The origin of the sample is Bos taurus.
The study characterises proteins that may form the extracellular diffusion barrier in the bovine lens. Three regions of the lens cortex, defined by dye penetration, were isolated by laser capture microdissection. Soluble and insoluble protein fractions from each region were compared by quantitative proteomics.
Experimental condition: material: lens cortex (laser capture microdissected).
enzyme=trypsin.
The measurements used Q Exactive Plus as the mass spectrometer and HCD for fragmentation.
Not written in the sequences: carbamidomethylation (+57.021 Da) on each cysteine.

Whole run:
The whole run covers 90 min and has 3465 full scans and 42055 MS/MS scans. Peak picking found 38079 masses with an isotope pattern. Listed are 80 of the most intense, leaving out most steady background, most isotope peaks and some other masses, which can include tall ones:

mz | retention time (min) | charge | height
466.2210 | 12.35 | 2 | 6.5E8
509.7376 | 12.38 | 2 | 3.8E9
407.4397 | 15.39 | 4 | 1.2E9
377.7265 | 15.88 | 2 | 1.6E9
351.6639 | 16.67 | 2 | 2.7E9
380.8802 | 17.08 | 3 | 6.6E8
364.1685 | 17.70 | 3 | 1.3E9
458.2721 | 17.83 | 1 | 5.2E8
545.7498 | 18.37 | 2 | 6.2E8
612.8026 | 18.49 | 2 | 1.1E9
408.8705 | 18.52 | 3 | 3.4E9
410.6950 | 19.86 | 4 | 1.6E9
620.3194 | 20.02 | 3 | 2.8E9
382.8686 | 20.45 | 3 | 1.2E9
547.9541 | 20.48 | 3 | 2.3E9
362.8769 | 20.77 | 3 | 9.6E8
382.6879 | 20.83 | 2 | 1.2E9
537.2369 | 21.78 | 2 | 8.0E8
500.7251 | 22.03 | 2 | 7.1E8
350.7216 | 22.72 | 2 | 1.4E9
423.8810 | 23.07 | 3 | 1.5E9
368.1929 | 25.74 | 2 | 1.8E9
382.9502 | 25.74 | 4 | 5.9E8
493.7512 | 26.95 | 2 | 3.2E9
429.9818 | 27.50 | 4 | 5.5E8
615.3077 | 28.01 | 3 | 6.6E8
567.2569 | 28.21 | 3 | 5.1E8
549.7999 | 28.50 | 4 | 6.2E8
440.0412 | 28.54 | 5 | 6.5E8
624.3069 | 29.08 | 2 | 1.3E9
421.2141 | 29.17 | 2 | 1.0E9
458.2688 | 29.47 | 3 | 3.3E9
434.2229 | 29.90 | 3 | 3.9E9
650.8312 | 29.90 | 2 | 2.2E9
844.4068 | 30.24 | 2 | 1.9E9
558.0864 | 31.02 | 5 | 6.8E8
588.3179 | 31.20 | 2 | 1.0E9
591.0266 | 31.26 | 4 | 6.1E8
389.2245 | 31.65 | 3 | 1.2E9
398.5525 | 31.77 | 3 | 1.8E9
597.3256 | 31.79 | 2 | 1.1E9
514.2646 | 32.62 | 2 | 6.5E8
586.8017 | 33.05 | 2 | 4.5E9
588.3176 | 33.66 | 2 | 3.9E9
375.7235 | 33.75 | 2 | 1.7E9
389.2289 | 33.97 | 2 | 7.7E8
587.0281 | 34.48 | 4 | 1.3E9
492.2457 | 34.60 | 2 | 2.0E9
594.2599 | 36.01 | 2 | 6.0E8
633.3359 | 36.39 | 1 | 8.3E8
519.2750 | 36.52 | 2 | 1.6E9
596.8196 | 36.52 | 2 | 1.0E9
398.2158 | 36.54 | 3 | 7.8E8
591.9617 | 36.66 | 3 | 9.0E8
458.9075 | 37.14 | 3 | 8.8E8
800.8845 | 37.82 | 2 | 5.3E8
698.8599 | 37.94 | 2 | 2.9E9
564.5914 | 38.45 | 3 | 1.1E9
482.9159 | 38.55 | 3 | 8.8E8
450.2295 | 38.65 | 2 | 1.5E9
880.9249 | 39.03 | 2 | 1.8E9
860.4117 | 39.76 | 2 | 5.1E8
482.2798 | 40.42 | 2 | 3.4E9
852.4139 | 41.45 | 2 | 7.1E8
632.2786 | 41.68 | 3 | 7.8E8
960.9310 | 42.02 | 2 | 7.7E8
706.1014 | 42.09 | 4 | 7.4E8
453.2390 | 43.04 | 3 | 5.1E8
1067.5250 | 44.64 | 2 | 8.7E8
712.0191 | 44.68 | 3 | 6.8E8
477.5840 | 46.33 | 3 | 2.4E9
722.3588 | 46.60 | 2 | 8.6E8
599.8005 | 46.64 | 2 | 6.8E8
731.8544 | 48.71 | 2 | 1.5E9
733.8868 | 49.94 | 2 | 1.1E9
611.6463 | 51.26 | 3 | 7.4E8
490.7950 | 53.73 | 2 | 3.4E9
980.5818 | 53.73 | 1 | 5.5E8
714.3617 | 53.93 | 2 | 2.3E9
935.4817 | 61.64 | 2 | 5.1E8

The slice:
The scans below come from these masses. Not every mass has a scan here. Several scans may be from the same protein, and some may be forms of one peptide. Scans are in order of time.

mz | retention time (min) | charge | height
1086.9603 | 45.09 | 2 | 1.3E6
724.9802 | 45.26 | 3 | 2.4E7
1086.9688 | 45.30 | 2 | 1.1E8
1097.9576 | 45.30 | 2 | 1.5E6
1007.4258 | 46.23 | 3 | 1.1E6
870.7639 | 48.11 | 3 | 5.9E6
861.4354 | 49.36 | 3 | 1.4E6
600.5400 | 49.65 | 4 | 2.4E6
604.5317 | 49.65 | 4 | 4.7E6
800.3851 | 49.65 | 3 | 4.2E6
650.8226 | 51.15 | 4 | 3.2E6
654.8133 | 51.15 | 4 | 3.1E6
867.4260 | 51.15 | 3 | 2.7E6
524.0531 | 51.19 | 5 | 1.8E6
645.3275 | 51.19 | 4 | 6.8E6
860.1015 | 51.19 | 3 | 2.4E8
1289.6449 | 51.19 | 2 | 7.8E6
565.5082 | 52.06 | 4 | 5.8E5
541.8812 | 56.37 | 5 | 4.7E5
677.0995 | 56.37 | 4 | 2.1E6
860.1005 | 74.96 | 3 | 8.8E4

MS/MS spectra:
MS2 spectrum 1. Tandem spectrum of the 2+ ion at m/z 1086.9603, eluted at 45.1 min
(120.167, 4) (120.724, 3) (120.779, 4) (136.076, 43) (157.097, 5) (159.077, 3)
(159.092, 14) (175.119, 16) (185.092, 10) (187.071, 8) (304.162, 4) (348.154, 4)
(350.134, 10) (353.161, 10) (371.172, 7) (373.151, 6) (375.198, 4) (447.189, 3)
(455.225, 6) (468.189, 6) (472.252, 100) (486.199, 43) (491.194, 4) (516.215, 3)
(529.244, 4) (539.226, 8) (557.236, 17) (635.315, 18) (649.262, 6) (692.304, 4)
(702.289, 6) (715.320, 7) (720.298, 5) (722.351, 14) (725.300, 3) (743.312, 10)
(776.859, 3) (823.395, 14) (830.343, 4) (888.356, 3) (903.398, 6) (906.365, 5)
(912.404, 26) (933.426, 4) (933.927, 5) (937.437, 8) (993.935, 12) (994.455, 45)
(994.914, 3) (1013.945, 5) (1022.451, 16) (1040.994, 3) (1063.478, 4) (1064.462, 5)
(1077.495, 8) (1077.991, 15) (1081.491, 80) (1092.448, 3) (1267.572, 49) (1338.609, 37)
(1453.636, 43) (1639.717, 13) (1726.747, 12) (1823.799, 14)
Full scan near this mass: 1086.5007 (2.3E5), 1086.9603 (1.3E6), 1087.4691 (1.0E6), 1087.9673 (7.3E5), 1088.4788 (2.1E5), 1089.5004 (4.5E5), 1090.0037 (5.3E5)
Candidate peptides:
1. GEYPSWDAWSGNTSYPAER, 0.90
Peak identities: 472.25 y(4), 1081.49 y(10), 1267.57 y(11), 994.46 y(9), 1453.64 y(13), 136.08 immonium Y, 486.20 int PSWD, 1338.61 y(12), 912.40 y(16)^2, 635.32 y(5), 557.24 int PSWDA, 175.12 y(1), 722.35 y(6), 1823.80 y(16), 159.09 immonium W, 823.40 y(7), 1639.72 y(14), 1726.75 y(15), 993.94 y(17)^2, 185.09 int PS, 743.31 int PSWDAW, 353.16 int PSW-H2O, 350.13 b(3), 187.07 b(2), 937.44 y(8), 371.17 int PSW, 455.23 y(4)-NH3, 903.40 y(16)-H2O^2, 373.15 int WDA, 702.29 b(6)-H2O, 157.10 int PS-CO, 906.37 b(8), 1064.46 y(10)-NH3, 720.30 b(6), 375.20 y(3), 304.16 y(2), 348.15 int YPS, 692.30 a(6), 1063.48 y(10)-H2O, 447.19 b(4), 1092.45 b(9), 159.08 a(2), 888.36 b(8)-H2O

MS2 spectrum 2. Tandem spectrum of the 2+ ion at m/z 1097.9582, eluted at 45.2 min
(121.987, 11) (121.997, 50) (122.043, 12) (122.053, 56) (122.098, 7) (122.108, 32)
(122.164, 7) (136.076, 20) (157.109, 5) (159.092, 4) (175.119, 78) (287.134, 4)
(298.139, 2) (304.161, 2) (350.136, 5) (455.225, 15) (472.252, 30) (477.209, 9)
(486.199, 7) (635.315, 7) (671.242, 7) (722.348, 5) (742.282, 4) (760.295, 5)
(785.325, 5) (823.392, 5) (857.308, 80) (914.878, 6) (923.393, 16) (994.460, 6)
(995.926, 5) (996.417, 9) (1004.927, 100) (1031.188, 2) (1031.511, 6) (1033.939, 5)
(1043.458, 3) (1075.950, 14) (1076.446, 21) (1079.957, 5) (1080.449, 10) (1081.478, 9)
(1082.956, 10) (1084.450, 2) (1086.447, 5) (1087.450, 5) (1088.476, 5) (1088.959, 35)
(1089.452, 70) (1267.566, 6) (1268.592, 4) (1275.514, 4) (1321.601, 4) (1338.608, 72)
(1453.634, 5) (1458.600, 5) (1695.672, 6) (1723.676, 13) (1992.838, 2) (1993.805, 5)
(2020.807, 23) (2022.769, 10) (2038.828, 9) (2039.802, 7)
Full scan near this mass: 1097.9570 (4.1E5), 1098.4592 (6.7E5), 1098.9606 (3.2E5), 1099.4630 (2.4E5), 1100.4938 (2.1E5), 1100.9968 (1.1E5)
Candidate peptides: unidentified

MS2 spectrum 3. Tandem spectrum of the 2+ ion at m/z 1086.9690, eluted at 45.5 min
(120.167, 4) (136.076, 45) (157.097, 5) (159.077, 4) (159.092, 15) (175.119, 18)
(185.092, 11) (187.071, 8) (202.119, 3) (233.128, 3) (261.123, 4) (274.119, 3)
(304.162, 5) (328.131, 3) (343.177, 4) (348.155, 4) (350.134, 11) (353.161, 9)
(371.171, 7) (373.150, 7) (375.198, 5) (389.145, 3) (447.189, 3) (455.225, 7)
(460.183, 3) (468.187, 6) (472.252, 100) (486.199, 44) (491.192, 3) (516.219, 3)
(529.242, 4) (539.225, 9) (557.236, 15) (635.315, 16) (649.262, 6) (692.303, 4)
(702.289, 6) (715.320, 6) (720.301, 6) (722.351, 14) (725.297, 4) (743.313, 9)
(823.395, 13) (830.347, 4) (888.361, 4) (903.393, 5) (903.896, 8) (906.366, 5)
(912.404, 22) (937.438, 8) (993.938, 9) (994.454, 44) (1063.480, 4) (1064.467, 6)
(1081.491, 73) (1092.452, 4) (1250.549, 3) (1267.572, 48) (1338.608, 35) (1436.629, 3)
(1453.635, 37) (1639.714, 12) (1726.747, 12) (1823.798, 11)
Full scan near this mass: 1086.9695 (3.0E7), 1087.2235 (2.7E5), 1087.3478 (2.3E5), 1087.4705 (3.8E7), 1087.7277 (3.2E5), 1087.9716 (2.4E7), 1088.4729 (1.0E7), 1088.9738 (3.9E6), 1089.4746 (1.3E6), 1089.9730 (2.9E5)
Same precursor as scan 1 and at about the same time. Shared peaks include scan 1's y(11), y(12), y(13), y(14), y(15), y(16), y(16)^2 and y(17)^2.
Candidate peptides:
1. GEYPSWDAWSGNTSYPAER, 0.99
Peak identities: 472.25 y(4), 1081.49 y(10), 1267.57 y(11), 136.08 immonium Y, 994.45 y(9), 486.20 int PSWD, 1453.64 y(13), 1338.61 y(12), 912.40 y(16)^2, 175.12 y(1), 635.32 y(5), 557.24 int PSWDA, 159.09 immonium W, 722.35 y(6), 823.40 y(7), 1639.71 y(14), 1726.75 y(15), 185.09 int PS, 1823.80 y(16), 350.13 b(3), 993.94 y(17)^2, 743.31 int PSWDAW, 353.16 int PSW-H2O, 187.07 b(2), 937.44 y(8), 903.90 y(16)-NH3^2, 455.23 y(4)-NH3, 371.17 int PSW, 373.15 int WDA, 1064.47 y(10)-NH3, 720.30 b(6), 702.29 b(6)-H2O, 157.10 int PS-CO, 906.37 b(8), 304.16 y(2), 375.20 y(3), 903.39 y(16)-H2O^2, 888.36 b(8)-H2O, 348.16 int YPS, 692.30 a(6), 159.08 a(2), 1063.48 y(10)-H2O, 1092.45 b(9), 261.12 int YP, 233.13 int YP-CO, 460.18 int SWDA, 389.15 int SWD, 447.19 b(4), 274.12 int SW, 1250.55 y(11)-NH3

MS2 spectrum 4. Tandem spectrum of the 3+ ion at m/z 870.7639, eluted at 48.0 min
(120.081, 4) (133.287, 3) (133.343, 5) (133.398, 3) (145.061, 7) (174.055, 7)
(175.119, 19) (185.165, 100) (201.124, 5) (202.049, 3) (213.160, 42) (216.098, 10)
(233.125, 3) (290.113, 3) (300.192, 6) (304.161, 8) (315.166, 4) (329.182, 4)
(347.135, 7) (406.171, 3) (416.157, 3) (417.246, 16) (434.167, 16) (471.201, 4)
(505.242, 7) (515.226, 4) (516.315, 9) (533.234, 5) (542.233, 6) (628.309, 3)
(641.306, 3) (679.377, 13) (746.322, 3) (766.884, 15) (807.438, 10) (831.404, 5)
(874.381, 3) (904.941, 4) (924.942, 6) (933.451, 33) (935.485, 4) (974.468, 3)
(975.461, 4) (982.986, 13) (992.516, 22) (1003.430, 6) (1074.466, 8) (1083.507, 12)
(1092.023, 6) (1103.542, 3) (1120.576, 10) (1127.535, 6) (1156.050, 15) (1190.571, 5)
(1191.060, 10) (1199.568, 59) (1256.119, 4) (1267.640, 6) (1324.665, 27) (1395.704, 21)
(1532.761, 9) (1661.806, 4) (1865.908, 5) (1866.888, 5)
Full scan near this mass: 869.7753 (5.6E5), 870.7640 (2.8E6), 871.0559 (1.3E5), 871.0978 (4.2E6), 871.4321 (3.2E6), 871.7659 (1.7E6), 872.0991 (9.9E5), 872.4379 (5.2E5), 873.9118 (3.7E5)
Candidate peptides:
1. VLSGAW(diox)VGFEHAGFQGQQYVLER, 0.90
Peak identities: 185.17 a(2), 1199.57 y(21)^2, 213.16 b(2), 933.45 y(16)^2, 1324.67 y(11), 992.52 y(8), 1395.70 y(12), 175.12 y(1), 417.25 y(3), 434.17 int SGAW(diox), 1156.05 y(20)^2, 766.88 y(13)^2, 679.38 y(5), 982.99 y(17)^2, 1083.51 y(18)-NH3^2, 1191.06 y(21)-NH3^2, 1120.58 y(9), 216.10 int SGA, 807.44 y(6), 516.32 y(4), 1532.76 y(13), 304.16 y(2), 145.06 int SG, 347.14 int GAW(diox), 300.19 b(3), 1092.02 y(18)^2, 924.94 y(16)-NH3^2, 1127.54 y(19)^2, 1267.64 y(10), 1865.91 y(16), 201.12 int LS, 831.40 y(14)^2, 1661.81 y(14), 904.94 y(15)^2, 471.20 int GFEH, 1256.12 y(22)^2, 120.08 immonium F, 329.18 int LSGA, 290.11 int AW(diox), 628.31 b(6)-H2O, 974.47 y(17)-NH3^2, 1103.54 y(9)-NH3

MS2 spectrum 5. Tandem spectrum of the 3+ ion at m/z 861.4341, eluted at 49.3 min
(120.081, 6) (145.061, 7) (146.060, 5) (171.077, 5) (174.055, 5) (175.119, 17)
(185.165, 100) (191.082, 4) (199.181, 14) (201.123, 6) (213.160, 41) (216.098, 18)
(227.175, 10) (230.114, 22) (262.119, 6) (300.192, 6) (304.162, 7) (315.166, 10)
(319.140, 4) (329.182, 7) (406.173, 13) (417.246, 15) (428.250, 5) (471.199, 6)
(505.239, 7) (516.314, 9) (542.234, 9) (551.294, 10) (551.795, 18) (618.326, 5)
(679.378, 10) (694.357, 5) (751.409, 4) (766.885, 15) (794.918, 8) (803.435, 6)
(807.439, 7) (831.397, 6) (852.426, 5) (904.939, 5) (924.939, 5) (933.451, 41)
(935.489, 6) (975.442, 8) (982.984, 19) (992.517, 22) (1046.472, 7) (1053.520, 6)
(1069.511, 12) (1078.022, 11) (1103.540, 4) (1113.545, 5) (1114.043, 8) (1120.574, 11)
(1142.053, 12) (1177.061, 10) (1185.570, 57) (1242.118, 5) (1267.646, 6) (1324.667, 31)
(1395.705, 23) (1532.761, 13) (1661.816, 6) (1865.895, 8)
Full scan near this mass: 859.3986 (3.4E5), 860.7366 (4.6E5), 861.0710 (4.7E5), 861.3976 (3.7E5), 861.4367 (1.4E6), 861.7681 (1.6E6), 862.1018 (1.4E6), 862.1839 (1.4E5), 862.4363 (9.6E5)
Compared with scan 4, the neutral mass is about 27.99 Da lighter. Recurring here: that scan's y(12), y(13), y(13)^2, y(14), y(15)^2, y(16), y(16)^2 and y(17)^2. Shifted by that mass, divided by the ion's charge: that scan's y(18)^2 to 1078.02, y(19)^2 to 1113.55, y(20)^2 to 1142.05, y(21)^2 to 1185.57, y(22)^2 to 1242.12.
Candidate peptides:
1. VLSGAW(kyn)VGFEHAGFQGQQYVLER, 0.90
Peak identities: 185.17 a(2), 1185.57 y(21)^2, 933.45 y(16)^2, 213.16 b(2), 1324.67 y(11), 1395.71 y(12), 992.52 y(8), 982.98 y(17)^2, 216.10 int SGA, 175.12 y(1), 417.25 y(3), 766.89 y(13)^2, 406.17 int SGAW(kyn), 1532.76 y(13), 1069.51 y(18)-NH3^2, 1142.05 y(20)^2, 1120.57 y(9), 1078.02 y(18)^2, 679.38 y(5), 1177.06 y(21)-NH3^2, 516.31 y(4), 1114.04 y(19)^2 13C, 1865.90 y(16), 304.16 y(2), 807.44 y(6), 145.06 int SG, 329.18 int LSGA, 471.20 int GFEH, 300.19 b(3), 262.12 int AW(kyn), 201.12 int LS, 1267.65 y(10), 1661.82 y(14), 120.08 immonium F, 935.49 y(7), 428.25 b(5), 904.94 y(15)^2, 924.94 y(16)-NH3^2, 1113.55 y(19)^2, 618.33 b(6), 1242.12 y(22)^2, 319.14 int GAW(kyn), 1103.54 y(9)-NH3

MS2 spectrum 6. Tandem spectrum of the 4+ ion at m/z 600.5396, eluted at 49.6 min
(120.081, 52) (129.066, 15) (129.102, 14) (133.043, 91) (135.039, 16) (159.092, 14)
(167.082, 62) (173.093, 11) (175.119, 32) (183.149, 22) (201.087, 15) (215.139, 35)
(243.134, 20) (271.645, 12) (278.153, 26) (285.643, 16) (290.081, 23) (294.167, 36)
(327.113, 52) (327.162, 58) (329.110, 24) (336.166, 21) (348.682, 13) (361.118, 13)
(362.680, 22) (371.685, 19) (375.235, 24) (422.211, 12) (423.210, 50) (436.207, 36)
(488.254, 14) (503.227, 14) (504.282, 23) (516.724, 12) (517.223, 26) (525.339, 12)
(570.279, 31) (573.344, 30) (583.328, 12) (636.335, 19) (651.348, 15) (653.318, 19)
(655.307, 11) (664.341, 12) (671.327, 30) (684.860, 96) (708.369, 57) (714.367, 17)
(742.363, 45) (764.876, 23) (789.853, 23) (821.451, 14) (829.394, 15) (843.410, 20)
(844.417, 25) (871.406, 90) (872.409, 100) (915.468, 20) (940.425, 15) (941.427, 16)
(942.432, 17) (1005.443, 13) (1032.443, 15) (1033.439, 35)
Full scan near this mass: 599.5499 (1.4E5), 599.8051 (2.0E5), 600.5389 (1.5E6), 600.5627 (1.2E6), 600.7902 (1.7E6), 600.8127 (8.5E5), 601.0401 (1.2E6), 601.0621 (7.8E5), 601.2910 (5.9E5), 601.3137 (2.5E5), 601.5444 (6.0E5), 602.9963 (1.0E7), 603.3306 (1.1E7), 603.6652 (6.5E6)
Candidate peptides:
1. RHEFTAECPSVLELGFETVR and a sodium ion in place of a proton (+21.982 Da), position not fixed by the fragments, 0.90
Peak identities: 872.41 b(7) 13C, 684.86 y(12)^2, 133.04 immonium C(cam), 871.41 b(7), 327.16 b(5)-H2O^2, 708.37 y(6), 120.08 immonium F, 423.21 b(3), 742.36 b(6), 436.21 b(7)^2, 294.17 b(2), 175.12 y(1), 570.28 b(4), 671.33 b(5), 375.24 y(3), 290.08 int EC, 764.88 y(13)^2, 789.85 b(13)^2, 504.28 y(4), 362.68 b(6)-H2O^2, 336.17 b(5)^2, 843.41 a(7), 371.69 b(6)^2, 636.34 y(11)^2, 653.32 b(5)-H2O, 714.37 a(6), 285.64 b(4)^2, 829.39 y(14)^2, 651.35 y(5), 201.09 int AE, 821.45 y(7), 361.12 int AEC, 173.09 int TA

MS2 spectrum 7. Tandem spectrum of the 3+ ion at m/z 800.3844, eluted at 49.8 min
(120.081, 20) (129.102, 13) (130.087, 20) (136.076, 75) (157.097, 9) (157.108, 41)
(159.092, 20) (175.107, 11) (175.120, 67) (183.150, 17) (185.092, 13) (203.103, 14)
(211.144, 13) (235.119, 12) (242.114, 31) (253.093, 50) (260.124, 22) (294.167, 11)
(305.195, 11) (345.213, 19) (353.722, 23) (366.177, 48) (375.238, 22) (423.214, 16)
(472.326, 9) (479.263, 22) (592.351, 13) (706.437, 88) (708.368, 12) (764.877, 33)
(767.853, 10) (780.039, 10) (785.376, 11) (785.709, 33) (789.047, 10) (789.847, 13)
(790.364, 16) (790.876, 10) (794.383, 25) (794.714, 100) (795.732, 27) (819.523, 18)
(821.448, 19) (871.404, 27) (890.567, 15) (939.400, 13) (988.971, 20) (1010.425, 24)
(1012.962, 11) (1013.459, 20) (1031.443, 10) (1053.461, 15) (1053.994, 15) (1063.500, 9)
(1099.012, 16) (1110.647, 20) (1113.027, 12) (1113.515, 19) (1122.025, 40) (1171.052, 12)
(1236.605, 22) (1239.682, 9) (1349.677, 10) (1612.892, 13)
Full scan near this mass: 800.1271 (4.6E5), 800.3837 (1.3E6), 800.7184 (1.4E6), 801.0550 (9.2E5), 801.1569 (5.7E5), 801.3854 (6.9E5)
Same neutral mass as scan 6, at another charge and at about the same time. Recurring here: scan 6's b(3), b(7), b(13)^2, y(1), y(3), y(6), y(7) and y(13)^2.
Candidate peptides:
1. RHEFTAECPSVLELGFETVR plus a sodium ion in place of a proton (+21.982 Da), site not determined, 0.90
Peak identities: 794.71 precursor-NH3^3, 175.12 y(1), 157.11 y(1)-H2O, 1122.03 y(19)^2, 764.88 y(13)^2, 871.40 b(7), 794.38 precursor-H2O^3, 375.24 y(3), 988.97 y(17)^2, 120.08 immonium F, 1013.46 b(17)^2 13C, 1113.52 y(19)-NH3^2, 821.45 y(7), 423.21 b(3), 203.10 b(3)-H2O^2, 789.85 b(13)^2, 708.37 y(6), 1113.03 b(19)^2, 1012.96 b(17)^2, 294.17 b(2), 1031.44 b(8), 1063.50 b(18)^2

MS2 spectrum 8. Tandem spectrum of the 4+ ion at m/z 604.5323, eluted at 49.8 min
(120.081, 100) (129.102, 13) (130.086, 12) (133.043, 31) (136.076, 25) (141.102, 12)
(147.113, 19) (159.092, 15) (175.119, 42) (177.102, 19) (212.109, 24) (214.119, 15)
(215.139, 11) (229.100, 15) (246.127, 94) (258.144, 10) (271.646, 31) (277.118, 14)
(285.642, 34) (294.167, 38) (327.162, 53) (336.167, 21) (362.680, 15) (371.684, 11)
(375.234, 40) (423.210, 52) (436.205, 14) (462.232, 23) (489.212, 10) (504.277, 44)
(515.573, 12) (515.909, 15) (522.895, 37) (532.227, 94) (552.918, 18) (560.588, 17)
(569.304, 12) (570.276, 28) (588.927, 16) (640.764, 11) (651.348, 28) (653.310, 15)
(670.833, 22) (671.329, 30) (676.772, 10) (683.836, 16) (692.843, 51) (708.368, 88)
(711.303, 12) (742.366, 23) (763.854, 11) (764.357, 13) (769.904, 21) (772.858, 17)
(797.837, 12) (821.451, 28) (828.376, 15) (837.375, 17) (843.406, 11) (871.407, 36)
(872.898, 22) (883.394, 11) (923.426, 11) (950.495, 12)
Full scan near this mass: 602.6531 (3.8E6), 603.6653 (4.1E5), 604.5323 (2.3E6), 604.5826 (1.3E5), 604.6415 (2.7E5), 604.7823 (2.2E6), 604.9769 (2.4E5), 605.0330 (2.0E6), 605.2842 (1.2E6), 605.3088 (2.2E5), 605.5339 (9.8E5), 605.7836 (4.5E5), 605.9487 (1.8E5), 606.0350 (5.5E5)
Candidate peptides: unassigned

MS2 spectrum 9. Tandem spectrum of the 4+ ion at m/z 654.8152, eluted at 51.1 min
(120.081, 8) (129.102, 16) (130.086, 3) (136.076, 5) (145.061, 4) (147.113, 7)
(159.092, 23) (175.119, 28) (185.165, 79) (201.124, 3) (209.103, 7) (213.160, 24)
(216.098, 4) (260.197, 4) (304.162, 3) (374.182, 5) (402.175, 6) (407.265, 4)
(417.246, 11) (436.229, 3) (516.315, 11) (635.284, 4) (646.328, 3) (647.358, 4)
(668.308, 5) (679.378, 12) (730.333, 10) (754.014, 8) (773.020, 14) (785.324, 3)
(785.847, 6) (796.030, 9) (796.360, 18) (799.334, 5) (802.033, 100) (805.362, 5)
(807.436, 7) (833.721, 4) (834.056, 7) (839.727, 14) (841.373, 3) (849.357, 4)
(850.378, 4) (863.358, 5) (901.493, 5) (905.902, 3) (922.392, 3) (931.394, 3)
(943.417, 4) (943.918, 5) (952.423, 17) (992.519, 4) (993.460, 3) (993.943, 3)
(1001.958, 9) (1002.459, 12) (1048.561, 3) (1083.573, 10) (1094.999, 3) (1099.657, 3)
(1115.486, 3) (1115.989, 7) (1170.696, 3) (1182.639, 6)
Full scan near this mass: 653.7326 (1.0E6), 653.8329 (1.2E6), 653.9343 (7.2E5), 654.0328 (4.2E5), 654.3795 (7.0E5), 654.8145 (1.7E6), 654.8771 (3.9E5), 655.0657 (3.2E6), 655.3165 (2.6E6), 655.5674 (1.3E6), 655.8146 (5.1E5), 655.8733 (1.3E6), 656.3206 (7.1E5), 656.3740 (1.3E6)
Compared with scan 4, the neutral mass is about 5.96 Da heavier. Recurring here: scan 4's b(2), y(1), y(2), y(3), y(4), y(5), y(6) and y(8). Shifted by that mass, divided by the ion's charge: that scan's y(18)^2 to 1095.00.
Candidate peptides:
1. VLSGAWVGFEHAGFQGQQYVLER + a potassium ion in place of a proton (+37.956 Da) (site open), 0.90
Peak identities: 802.03 y(21)^3, 185.17 a(2), 175.12 y(1), 213.16 b(2), 159.09 immonium W, 952.42 y(16)^2, 773.02 y(20)^3, 839.73 y(22)^3, 1002.46 y(17)^2 13C, 679.38 y(5), 516.32 y(4), 417.25 y(3), 730.33 y(18)^3, 1001.96 y(17)^2, 120.08 immonium F, 754.01 y(19)^3, 807.44 y(6), 209.10 int HA, 402.18 int SGAW, 136.08 immonium Y, 668.31 y(17)^3, 943.92 y(16)-NH3^2, 850.38 y(14)^2, 635.28 y(16)^3, 145.06 int SG, 216.10 int SGA, 992.52 y(8), 943.42 y(16)-H2O^2, 841.37 b(16)^2, 304.16 y(2), 1095.00 y(18)^2, 201.12 int LS, 993.46 y(17)-NH3^2

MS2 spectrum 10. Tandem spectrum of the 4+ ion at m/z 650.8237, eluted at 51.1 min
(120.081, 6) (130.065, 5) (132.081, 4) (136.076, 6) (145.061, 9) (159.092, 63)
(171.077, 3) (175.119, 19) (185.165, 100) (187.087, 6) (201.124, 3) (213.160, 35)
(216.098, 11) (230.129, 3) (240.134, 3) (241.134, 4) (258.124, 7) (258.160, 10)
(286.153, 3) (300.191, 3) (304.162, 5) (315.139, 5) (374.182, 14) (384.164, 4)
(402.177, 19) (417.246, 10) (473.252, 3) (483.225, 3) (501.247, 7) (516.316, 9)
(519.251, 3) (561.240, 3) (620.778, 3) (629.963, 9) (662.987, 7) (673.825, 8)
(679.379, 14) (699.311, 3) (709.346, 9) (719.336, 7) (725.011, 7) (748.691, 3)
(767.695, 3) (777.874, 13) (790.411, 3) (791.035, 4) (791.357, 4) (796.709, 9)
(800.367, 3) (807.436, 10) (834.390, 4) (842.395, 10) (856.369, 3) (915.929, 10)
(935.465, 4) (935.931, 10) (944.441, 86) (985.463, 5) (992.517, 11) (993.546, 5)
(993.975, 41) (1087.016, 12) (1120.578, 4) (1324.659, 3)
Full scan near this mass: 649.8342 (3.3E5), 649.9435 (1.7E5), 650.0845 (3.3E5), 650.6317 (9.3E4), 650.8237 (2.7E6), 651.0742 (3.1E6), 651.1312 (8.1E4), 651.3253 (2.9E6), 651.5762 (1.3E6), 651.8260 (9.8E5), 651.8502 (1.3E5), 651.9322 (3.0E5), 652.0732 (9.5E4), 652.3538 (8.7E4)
Candidate peptides: not identified

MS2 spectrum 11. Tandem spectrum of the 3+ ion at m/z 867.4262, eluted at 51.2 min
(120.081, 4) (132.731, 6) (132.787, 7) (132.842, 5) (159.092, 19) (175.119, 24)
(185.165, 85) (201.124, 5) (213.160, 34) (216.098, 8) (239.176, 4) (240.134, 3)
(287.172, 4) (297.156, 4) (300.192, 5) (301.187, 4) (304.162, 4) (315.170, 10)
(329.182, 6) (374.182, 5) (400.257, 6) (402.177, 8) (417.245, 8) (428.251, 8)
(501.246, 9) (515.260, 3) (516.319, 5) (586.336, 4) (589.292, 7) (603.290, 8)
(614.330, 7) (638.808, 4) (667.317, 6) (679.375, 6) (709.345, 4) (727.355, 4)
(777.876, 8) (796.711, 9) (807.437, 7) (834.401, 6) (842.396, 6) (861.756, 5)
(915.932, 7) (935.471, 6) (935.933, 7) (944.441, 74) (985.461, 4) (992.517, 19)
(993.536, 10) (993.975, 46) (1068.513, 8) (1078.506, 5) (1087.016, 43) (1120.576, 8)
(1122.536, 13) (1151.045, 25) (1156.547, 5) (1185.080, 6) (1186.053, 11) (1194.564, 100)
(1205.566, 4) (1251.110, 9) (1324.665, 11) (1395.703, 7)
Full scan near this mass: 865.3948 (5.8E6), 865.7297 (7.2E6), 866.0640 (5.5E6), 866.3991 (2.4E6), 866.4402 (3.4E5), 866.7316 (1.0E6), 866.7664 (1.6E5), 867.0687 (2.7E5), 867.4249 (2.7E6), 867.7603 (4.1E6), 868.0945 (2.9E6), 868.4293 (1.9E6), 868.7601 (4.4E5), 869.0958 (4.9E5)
Against scan 4, the neutral mass is about 10.01 Da lighter. The peaks in common include scan 4's y(3), y(4), y(5), y(6), y(8), y(9), y(11) and y(12). Shifted by that mass, divided by the ion's charge: scan 4's y(18)^2 to 1087.02, y(19)^2 to 1122.54, y(20)^2 to 1151.05, y(21)^2 to 1194.56, y(22)^2 to 1251.11.
Candidate peptides:
1. VLSGAWVGFEHAGFQGQQYVLER with a sodium ion in place of a proton (+21.982 Da) (unlocalised), 0.90
Peak identities: 1194.56 y(21)^2, 185.17 a(2), 944.44 y(16)^2, 993.98 y(17)^2, 1087.02 y(18)^2, 213.16 b(2), 1151.05 y(20)^2, 175.12 y(1), 159.09 immonium W, 992.52 y(8), 1122.54 y(19)^2, 1324.67 y(11), 1186.05 y(21)-NH3^2, 1251.11 y(22)^2, 796.71 y(21)^3, 417.25 y(3), 1120.58 y(9), 1068.51 b(10), 428.25 b(5), 216.10 int SGA, 603.29 b(11)^2, 402.18 int SGAW, 807.44 y(6), 614.33 b(6), 1395.70 y(12), 935.93 y(16)-NH3^2, 915.93 y(15)^2, 400.26 a(5), 842.40 y(14)^2, 679.38 y(5), 329.18 int LSGA, 667.32 b(13)^2, 834.40 y(22)^3, 300.19 b(3), 861.76 precursor-NH3^3, 516.32 y(4), 1078.51 y(18)-NH3^2, 201.12 int LS, 586.34 a(6), 1205.57 b(11), 638.81 b(12)^2, 304.16 y(2), 120.08 immonium F, 985.46 y(17)-NH3^2

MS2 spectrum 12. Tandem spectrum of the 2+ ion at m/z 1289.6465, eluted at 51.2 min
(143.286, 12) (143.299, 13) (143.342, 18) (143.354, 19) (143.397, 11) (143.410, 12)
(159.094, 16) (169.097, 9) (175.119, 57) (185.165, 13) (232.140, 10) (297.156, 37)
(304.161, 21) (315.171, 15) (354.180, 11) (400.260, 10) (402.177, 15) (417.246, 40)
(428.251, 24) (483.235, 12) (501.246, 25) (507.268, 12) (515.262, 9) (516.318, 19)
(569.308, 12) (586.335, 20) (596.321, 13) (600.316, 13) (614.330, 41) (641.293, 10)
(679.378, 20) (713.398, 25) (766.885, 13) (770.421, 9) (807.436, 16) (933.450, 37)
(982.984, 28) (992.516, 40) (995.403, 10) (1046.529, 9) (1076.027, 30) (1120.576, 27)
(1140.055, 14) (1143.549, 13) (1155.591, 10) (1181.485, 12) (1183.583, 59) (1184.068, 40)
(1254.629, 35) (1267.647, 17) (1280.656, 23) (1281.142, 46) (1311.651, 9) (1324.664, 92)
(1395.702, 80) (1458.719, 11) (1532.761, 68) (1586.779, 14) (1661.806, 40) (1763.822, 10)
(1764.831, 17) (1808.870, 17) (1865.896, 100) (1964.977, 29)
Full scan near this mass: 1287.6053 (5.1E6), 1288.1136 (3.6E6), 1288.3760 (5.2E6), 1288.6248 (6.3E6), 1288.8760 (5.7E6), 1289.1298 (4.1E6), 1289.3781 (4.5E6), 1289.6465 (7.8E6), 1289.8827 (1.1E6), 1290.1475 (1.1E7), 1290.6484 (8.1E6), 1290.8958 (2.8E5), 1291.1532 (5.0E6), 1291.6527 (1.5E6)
Against scan 5, this peptide measures about 4.00 Da lighter. The peaks in common include scan 5's y(11), y(12), y(13), y(13)^2, y(14), y(16), y(16)^2 and y(17)^2. Moved by the same mass, divided by the ion's charge: scan 5's b(6) to 614.33, y(18)^2 to 1076.03, y(20)^2 to 1140.06.
Candidate peptides:
1. VLSGAWVGFEHAGFQGQQYVLER, 0.99
Peak identities: 1865.90 y(16), 1324.66 y(11), 1395.70 y(12), 1532.76 y(13), 1183.58 b(11), 175.12 y(1), 1281.14 precursor-NH3^2, 614.33 b(6), 417.25 y(3), 992.52 y(8), 1661.81 y(14), 933.45 y(16)^2, 1254.63 b(12), 1076.03 y(18)^2, 1964.98 y(17), 982.98 y(17)^2, 1120.58 y(9), 713.40 b(7), 428.25 b(5), 304.16 y(2), 586.34 a(6), 679.38 y(5), 516.32 y(4), 1267.65 y(10), 1808.87 y(15), 159.09 immonium W, 807.44 y(6), 402.18 int SGAW, 1586.78 b(15), 1140.06 y(20)^2, 185.17 a(2), 596.32 b(6)-H2O, 766.89 y(13)^2, 1458.72 b(14), 1155.59 a(11), 1046.53 b(10), 1311.65 b(13), 770.42 b(8)

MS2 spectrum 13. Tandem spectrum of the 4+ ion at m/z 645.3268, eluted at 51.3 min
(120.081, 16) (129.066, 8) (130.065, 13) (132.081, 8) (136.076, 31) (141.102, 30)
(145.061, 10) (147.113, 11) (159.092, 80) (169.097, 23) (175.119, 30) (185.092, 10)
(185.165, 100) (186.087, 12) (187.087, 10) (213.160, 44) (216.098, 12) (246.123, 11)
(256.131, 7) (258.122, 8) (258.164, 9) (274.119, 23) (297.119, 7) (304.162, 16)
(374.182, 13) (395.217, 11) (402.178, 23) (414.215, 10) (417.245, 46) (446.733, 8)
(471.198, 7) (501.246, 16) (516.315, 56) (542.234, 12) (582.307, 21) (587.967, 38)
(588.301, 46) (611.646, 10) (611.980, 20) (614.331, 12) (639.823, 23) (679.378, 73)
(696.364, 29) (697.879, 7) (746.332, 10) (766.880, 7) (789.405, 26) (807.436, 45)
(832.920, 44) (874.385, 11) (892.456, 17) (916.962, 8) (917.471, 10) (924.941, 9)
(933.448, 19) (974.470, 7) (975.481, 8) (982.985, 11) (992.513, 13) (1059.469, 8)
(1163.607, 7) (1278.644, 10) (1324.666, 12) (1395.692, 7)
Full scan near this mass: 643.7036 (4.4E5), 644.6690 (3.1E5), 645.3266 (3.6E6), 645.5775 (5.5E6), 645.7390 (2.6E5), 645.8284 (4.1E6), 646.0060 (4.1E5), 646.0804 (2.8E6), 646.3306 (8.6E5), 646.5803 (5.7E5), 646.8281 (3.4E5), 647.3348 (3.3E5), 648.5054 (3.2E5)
The same neutral mass as scan 12, at another charge and at about the same time. The peaks in common include scan 12's y(5), y(6), y(8), y(11), y(12), y(13)^2, y(16)^2 and y(17)^2.
Candidate peptides:
1. VLSGAWVGFEHAGFQGQQYVLER, 0.99
Peak identities: 185.17 a(2), 159.09 immonium W, 679.38 y(5), 516.32 y(4), 417.25 y(3), 807.44 y(6), 213.16 b(2), 136.08 immonium Y, 175.12 y(1), 402.18 int SGAW, 933.45 y(16)^2, 304.16 y(2), 120.08 immonium F, 992.51 y(8), 186.09 int QG, 614.33 b(6), 1324.67 y(11), 216.10 int SGA, 395.22 y(6)-H2O^2, 982.99 y(17)^2, 145.06 int SG, 414.22 int GAWV, 924.94 y(16)-NH3^2, 258.12 int AW, 129.07 int GA, 975.48 y(8)-NH3, 766.88 y(13)^2, 471.20 int GFEH, 974.47 y(17)-NH3^2, 1395.69 y(12)

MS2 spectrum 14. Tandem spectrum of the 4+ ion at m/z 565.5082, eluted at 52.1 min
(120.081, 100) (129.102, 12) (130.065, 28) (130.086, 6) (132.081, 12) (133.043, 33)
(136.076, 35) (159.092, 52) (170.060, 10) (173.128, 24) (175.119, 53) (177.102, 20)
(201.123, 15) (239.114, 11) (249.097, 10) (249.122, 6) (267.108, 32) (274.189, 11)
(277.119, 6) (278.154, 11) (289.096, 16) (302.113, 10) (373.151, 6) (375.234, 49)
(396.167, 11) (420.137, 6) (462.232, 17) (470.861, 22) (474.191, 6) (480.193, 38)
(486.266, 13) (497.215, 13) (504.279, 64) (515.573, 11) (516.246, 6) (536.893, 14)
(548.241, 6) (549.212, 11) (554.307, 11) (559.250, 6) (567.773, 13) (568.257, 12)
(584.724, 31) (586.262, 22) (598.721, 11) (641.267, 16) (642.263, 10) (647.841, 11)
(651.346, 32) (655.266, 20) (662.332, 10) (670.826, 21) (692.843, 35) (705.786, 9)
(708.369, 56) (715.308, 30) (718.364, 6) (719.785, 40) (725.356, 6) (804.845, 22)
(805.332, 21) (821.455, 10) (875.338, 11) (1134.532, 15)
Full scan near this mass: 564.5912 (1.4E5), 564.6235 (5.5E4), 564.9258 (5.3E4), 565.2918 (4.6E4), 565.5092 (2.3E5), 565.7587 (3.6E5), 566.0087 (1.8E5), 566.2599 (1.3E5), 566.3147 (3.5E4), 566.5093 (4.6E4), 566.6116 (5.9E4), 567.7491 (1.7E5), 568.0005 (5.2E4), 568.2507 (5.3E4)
Candidate peptides: unassigned

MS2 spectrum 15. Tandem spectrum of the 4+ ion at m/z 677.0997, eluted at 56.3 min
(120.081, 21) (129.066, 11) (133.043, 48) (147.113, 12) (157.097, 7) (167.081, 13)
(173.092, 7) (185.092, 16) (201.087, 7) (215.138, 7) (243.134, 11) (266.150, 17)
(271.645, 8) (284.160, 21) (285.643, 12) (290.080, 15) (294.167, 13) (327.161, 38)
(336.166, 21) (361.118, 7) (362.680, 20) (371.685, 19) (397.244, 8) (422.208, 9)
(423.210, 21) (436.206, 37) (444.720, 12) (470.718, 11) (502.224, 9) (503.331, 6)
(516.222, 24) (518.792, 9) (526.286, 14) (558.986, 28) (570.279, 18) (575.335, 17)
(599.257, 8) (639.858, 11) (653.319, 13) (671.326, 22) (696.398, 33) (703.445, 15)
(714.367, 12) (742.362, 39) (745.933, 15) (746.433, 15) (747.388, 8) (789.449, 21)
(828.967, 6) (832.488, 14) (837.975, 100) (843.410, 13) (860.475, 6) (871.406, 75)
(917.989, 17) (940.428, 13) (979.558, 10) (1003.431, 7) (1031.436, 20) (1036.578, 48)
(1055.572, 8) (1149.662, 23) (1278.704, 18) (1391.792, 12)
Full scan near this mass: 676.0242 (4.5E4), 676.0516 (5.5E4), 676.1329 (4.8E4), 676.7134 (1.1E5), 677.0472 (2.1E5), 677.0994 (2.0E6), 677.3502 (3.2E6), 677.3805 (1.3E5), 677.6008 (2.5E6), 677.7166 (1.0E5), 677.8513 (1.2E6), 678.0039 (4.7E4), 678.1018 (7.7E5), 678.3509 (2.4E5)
Compared with scan 7, this peptide measures about 306.24 Da heavier. Shared peaks include scan 7's b(2), b(3), b(7) and b(8). Moved by the same mass, divided by the ion's charge: that scan's y(13)^2 to 917.99 (y(16)^2 here).
Candidate peptides:
1. RHEFTAECPSVLELGFETVRSLK, 0.99
Peak identities: 837.98 y(15)^2, 871.41 b(7), 1036.58 y(9), 133.04 immonium C(cam), 742.36 b(6), 327.16 b(5)-H2O^2, 436.21 b(7)^2, 696.40 y(12)^2, 558.99 y(15)^3, 516.22 b(8)^2, 1149.66 y(10), 671.33 b(5), 789.45 y(14)^2, 336.17 b(5)^2, 423.21 b(3), 120.08 immonium F, 284.16 int PSV, 362.68 b(6)-H2O^2, 1031.44 b(8), 371.69 b(6)^2, 1278.70 y(11), 570.28 b(4), 266.15 int PSV-H2O, 575.34 y(10)^2, 917.99 y(16)^2, 185.09 int PS, 746.43 y(13)^2 13C, 703.45 y(6), 290.08 int EC, 745.93 y(13)^2, 526.29 int PSVLE, 832.49 y(7), 843.41 a(7), 167.08 int PS-H2O, 653.32 b(5)-H2O, 294.17 b(2), 714.37 a(6), 285.64 b(4)^2, 1391.79 y(12), 147.11 y(1), 639.86 y(11)^2, 243.13 int LE, 979.56 y(8), 518.79 y(9)^2, 599.26 b(10)-H2O^2, 397.24 int PSVL, 201.09 int AE, 361.12 int AEC, 157.10 int PS-CO, 215.14 int LE-CO, 173.09 int TA, 828.97 y(15)-H2O^2, 503.33 y(4)

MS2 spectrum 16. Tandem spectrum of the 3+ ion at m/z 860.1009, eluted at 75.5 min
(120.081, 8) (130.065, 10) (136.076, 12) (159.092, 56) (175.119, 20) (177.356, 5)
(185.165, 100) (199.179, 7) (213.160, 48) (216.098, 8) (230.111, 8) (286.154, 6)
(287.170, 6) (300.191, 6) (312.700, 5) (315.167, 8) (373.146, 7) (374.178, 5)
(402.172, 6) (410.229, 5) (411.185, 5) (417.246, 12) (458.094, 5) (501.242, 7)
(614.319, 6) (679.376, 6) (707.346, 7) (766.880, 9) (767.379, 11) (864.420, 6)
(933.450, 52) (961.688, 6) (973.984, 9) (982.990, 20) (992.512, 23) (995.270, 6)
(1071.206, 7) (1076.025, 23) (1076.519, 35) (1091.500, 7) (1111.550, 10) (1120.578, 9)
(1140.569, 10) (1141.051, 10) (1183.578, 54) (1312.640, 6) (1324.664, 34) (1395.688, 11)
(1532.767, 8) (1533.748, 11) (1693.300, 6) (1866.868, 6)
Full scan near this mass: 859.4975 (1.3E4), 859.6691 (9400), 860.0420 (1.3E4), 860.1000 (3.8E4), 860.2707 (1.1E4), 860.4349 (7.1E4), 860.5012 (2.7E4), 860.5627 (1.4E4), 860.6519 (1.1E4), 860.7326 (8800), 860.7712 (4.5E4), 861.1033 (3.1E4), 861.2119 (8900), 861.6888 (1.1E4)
The same neutral mass as scan 12, at another charge, but 24 min later. Shared peaks include scan 12's y(9), y(11), y(12), y(13), y(13)^2, y(16)^2, y(17)^2 and y(18)^2.
Candidate peptides:
1. VLSGAWVGFEHAGFQGQQYVLER, 0.99
Peak identities: 185.17 a(2), 159.09 immonium W, 1183.58 b(11), 933.45 y(16)^2, 213.16 b(2), 1076.52 y(18)^2 13C, 1324.66 y(11), 1076.03 y(18)^2, 992.51 y(8), 982.99 y(17)^2, 175.12 y(1), 417.25 y(3), 136.08 immonium Y, 767.38 y(13)^2 13C, 1395.69 y(12), 1111.55 y(19)^2, 766.88 y(13)^2, 1120.58 y(9), 973.98 y(17)-H2O^2, 1532.77 y(13), 120.08 immonium F, 216.10 int SGA, 614.32 b(6), 286.15 y(2)-H2O, 300.19 b(3), 679.38 y(5)

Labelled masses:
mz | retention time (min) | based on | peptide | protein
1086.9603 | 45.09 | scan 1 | GEYPSWDAWSGNTSYPAER | CRYBA4
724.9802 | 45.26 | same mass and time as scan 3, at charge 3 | GEYPSWDAWSGNTSYPAER | CRYBA4
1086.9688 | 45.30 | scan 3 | GEYPSWDAWSGNTSYPAER | CRYBA4
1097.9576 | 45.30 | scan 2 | unknown | -
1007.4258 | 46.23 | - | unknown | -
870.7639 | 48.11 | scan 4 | VLSGAW(diox)VGFEHAGFQGQQYVLER | CRYBA4
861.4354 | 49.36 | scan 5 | VLSGAW(kyn)VGFEHAGFQGQQYVLER | CRYBA4
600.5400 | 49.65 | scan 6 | RHEFTAECPSVLELGFETVR + a sodium ion in place of a proton (+21.982 Da) (site open) | CRYBA4
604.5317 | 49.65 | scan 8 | unknown | -
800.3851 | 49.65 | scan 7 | RHEFTAECPSVLELGFETVR with a sodium ion in place of a proton (+21.982 Da); the site is not settled | CRYBA4
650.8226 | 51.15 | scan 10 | unknown | -
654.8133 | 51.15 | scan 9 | VLSGAWVGFEHAGFQGQQYVLER plus a potassium ion in place of a proton (+37.956 Da), site not determined | CRYBA4
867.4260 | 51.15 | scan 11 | VLSGAWVGFEHAGFQGQQYVLER + a sodium ion in place of a proton (+21.982 Da) (site open) | CRYBA4
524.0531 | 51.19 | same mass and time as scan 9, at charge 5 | VLSGAWVGFEHAGFQGQQYVLER with a potassium ion in place of a proton (+37.956 Da) (unlocalised) | CRYBA4
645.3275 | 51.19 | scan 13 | VLSGAWVGFEHAGFQGQQYVLER | CRYBA4
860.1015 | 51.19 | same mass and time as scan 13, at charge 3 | VLSGAWVGFEHAGFQGQQYVLER | CRYBA4
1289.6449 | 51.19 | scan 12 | VLSGAWVGFEHAGFQGQQYVLER | CRYBA4
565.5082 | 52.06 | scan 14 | unknown | -
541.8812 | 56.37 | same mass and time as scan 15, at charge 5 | RHEFTAECPSVLELGFETVRSLK | CRYBA4
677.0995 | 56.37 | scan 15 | RHEFTAECPSVLELGFETVRSLK | CRYBA4
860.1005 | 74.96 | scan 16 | VLSGAWVGFEHAGFQGQQYVLER | CRYBA4

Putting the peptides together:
- Scans 1, 3, 4, 5, 6, 7, 9, 11, 12, 13, 15 and 16: 4 peptides of Beta-crystallin A4 (CRYBA4, P11842). These scans cover residues 40-104 of its 210 residues.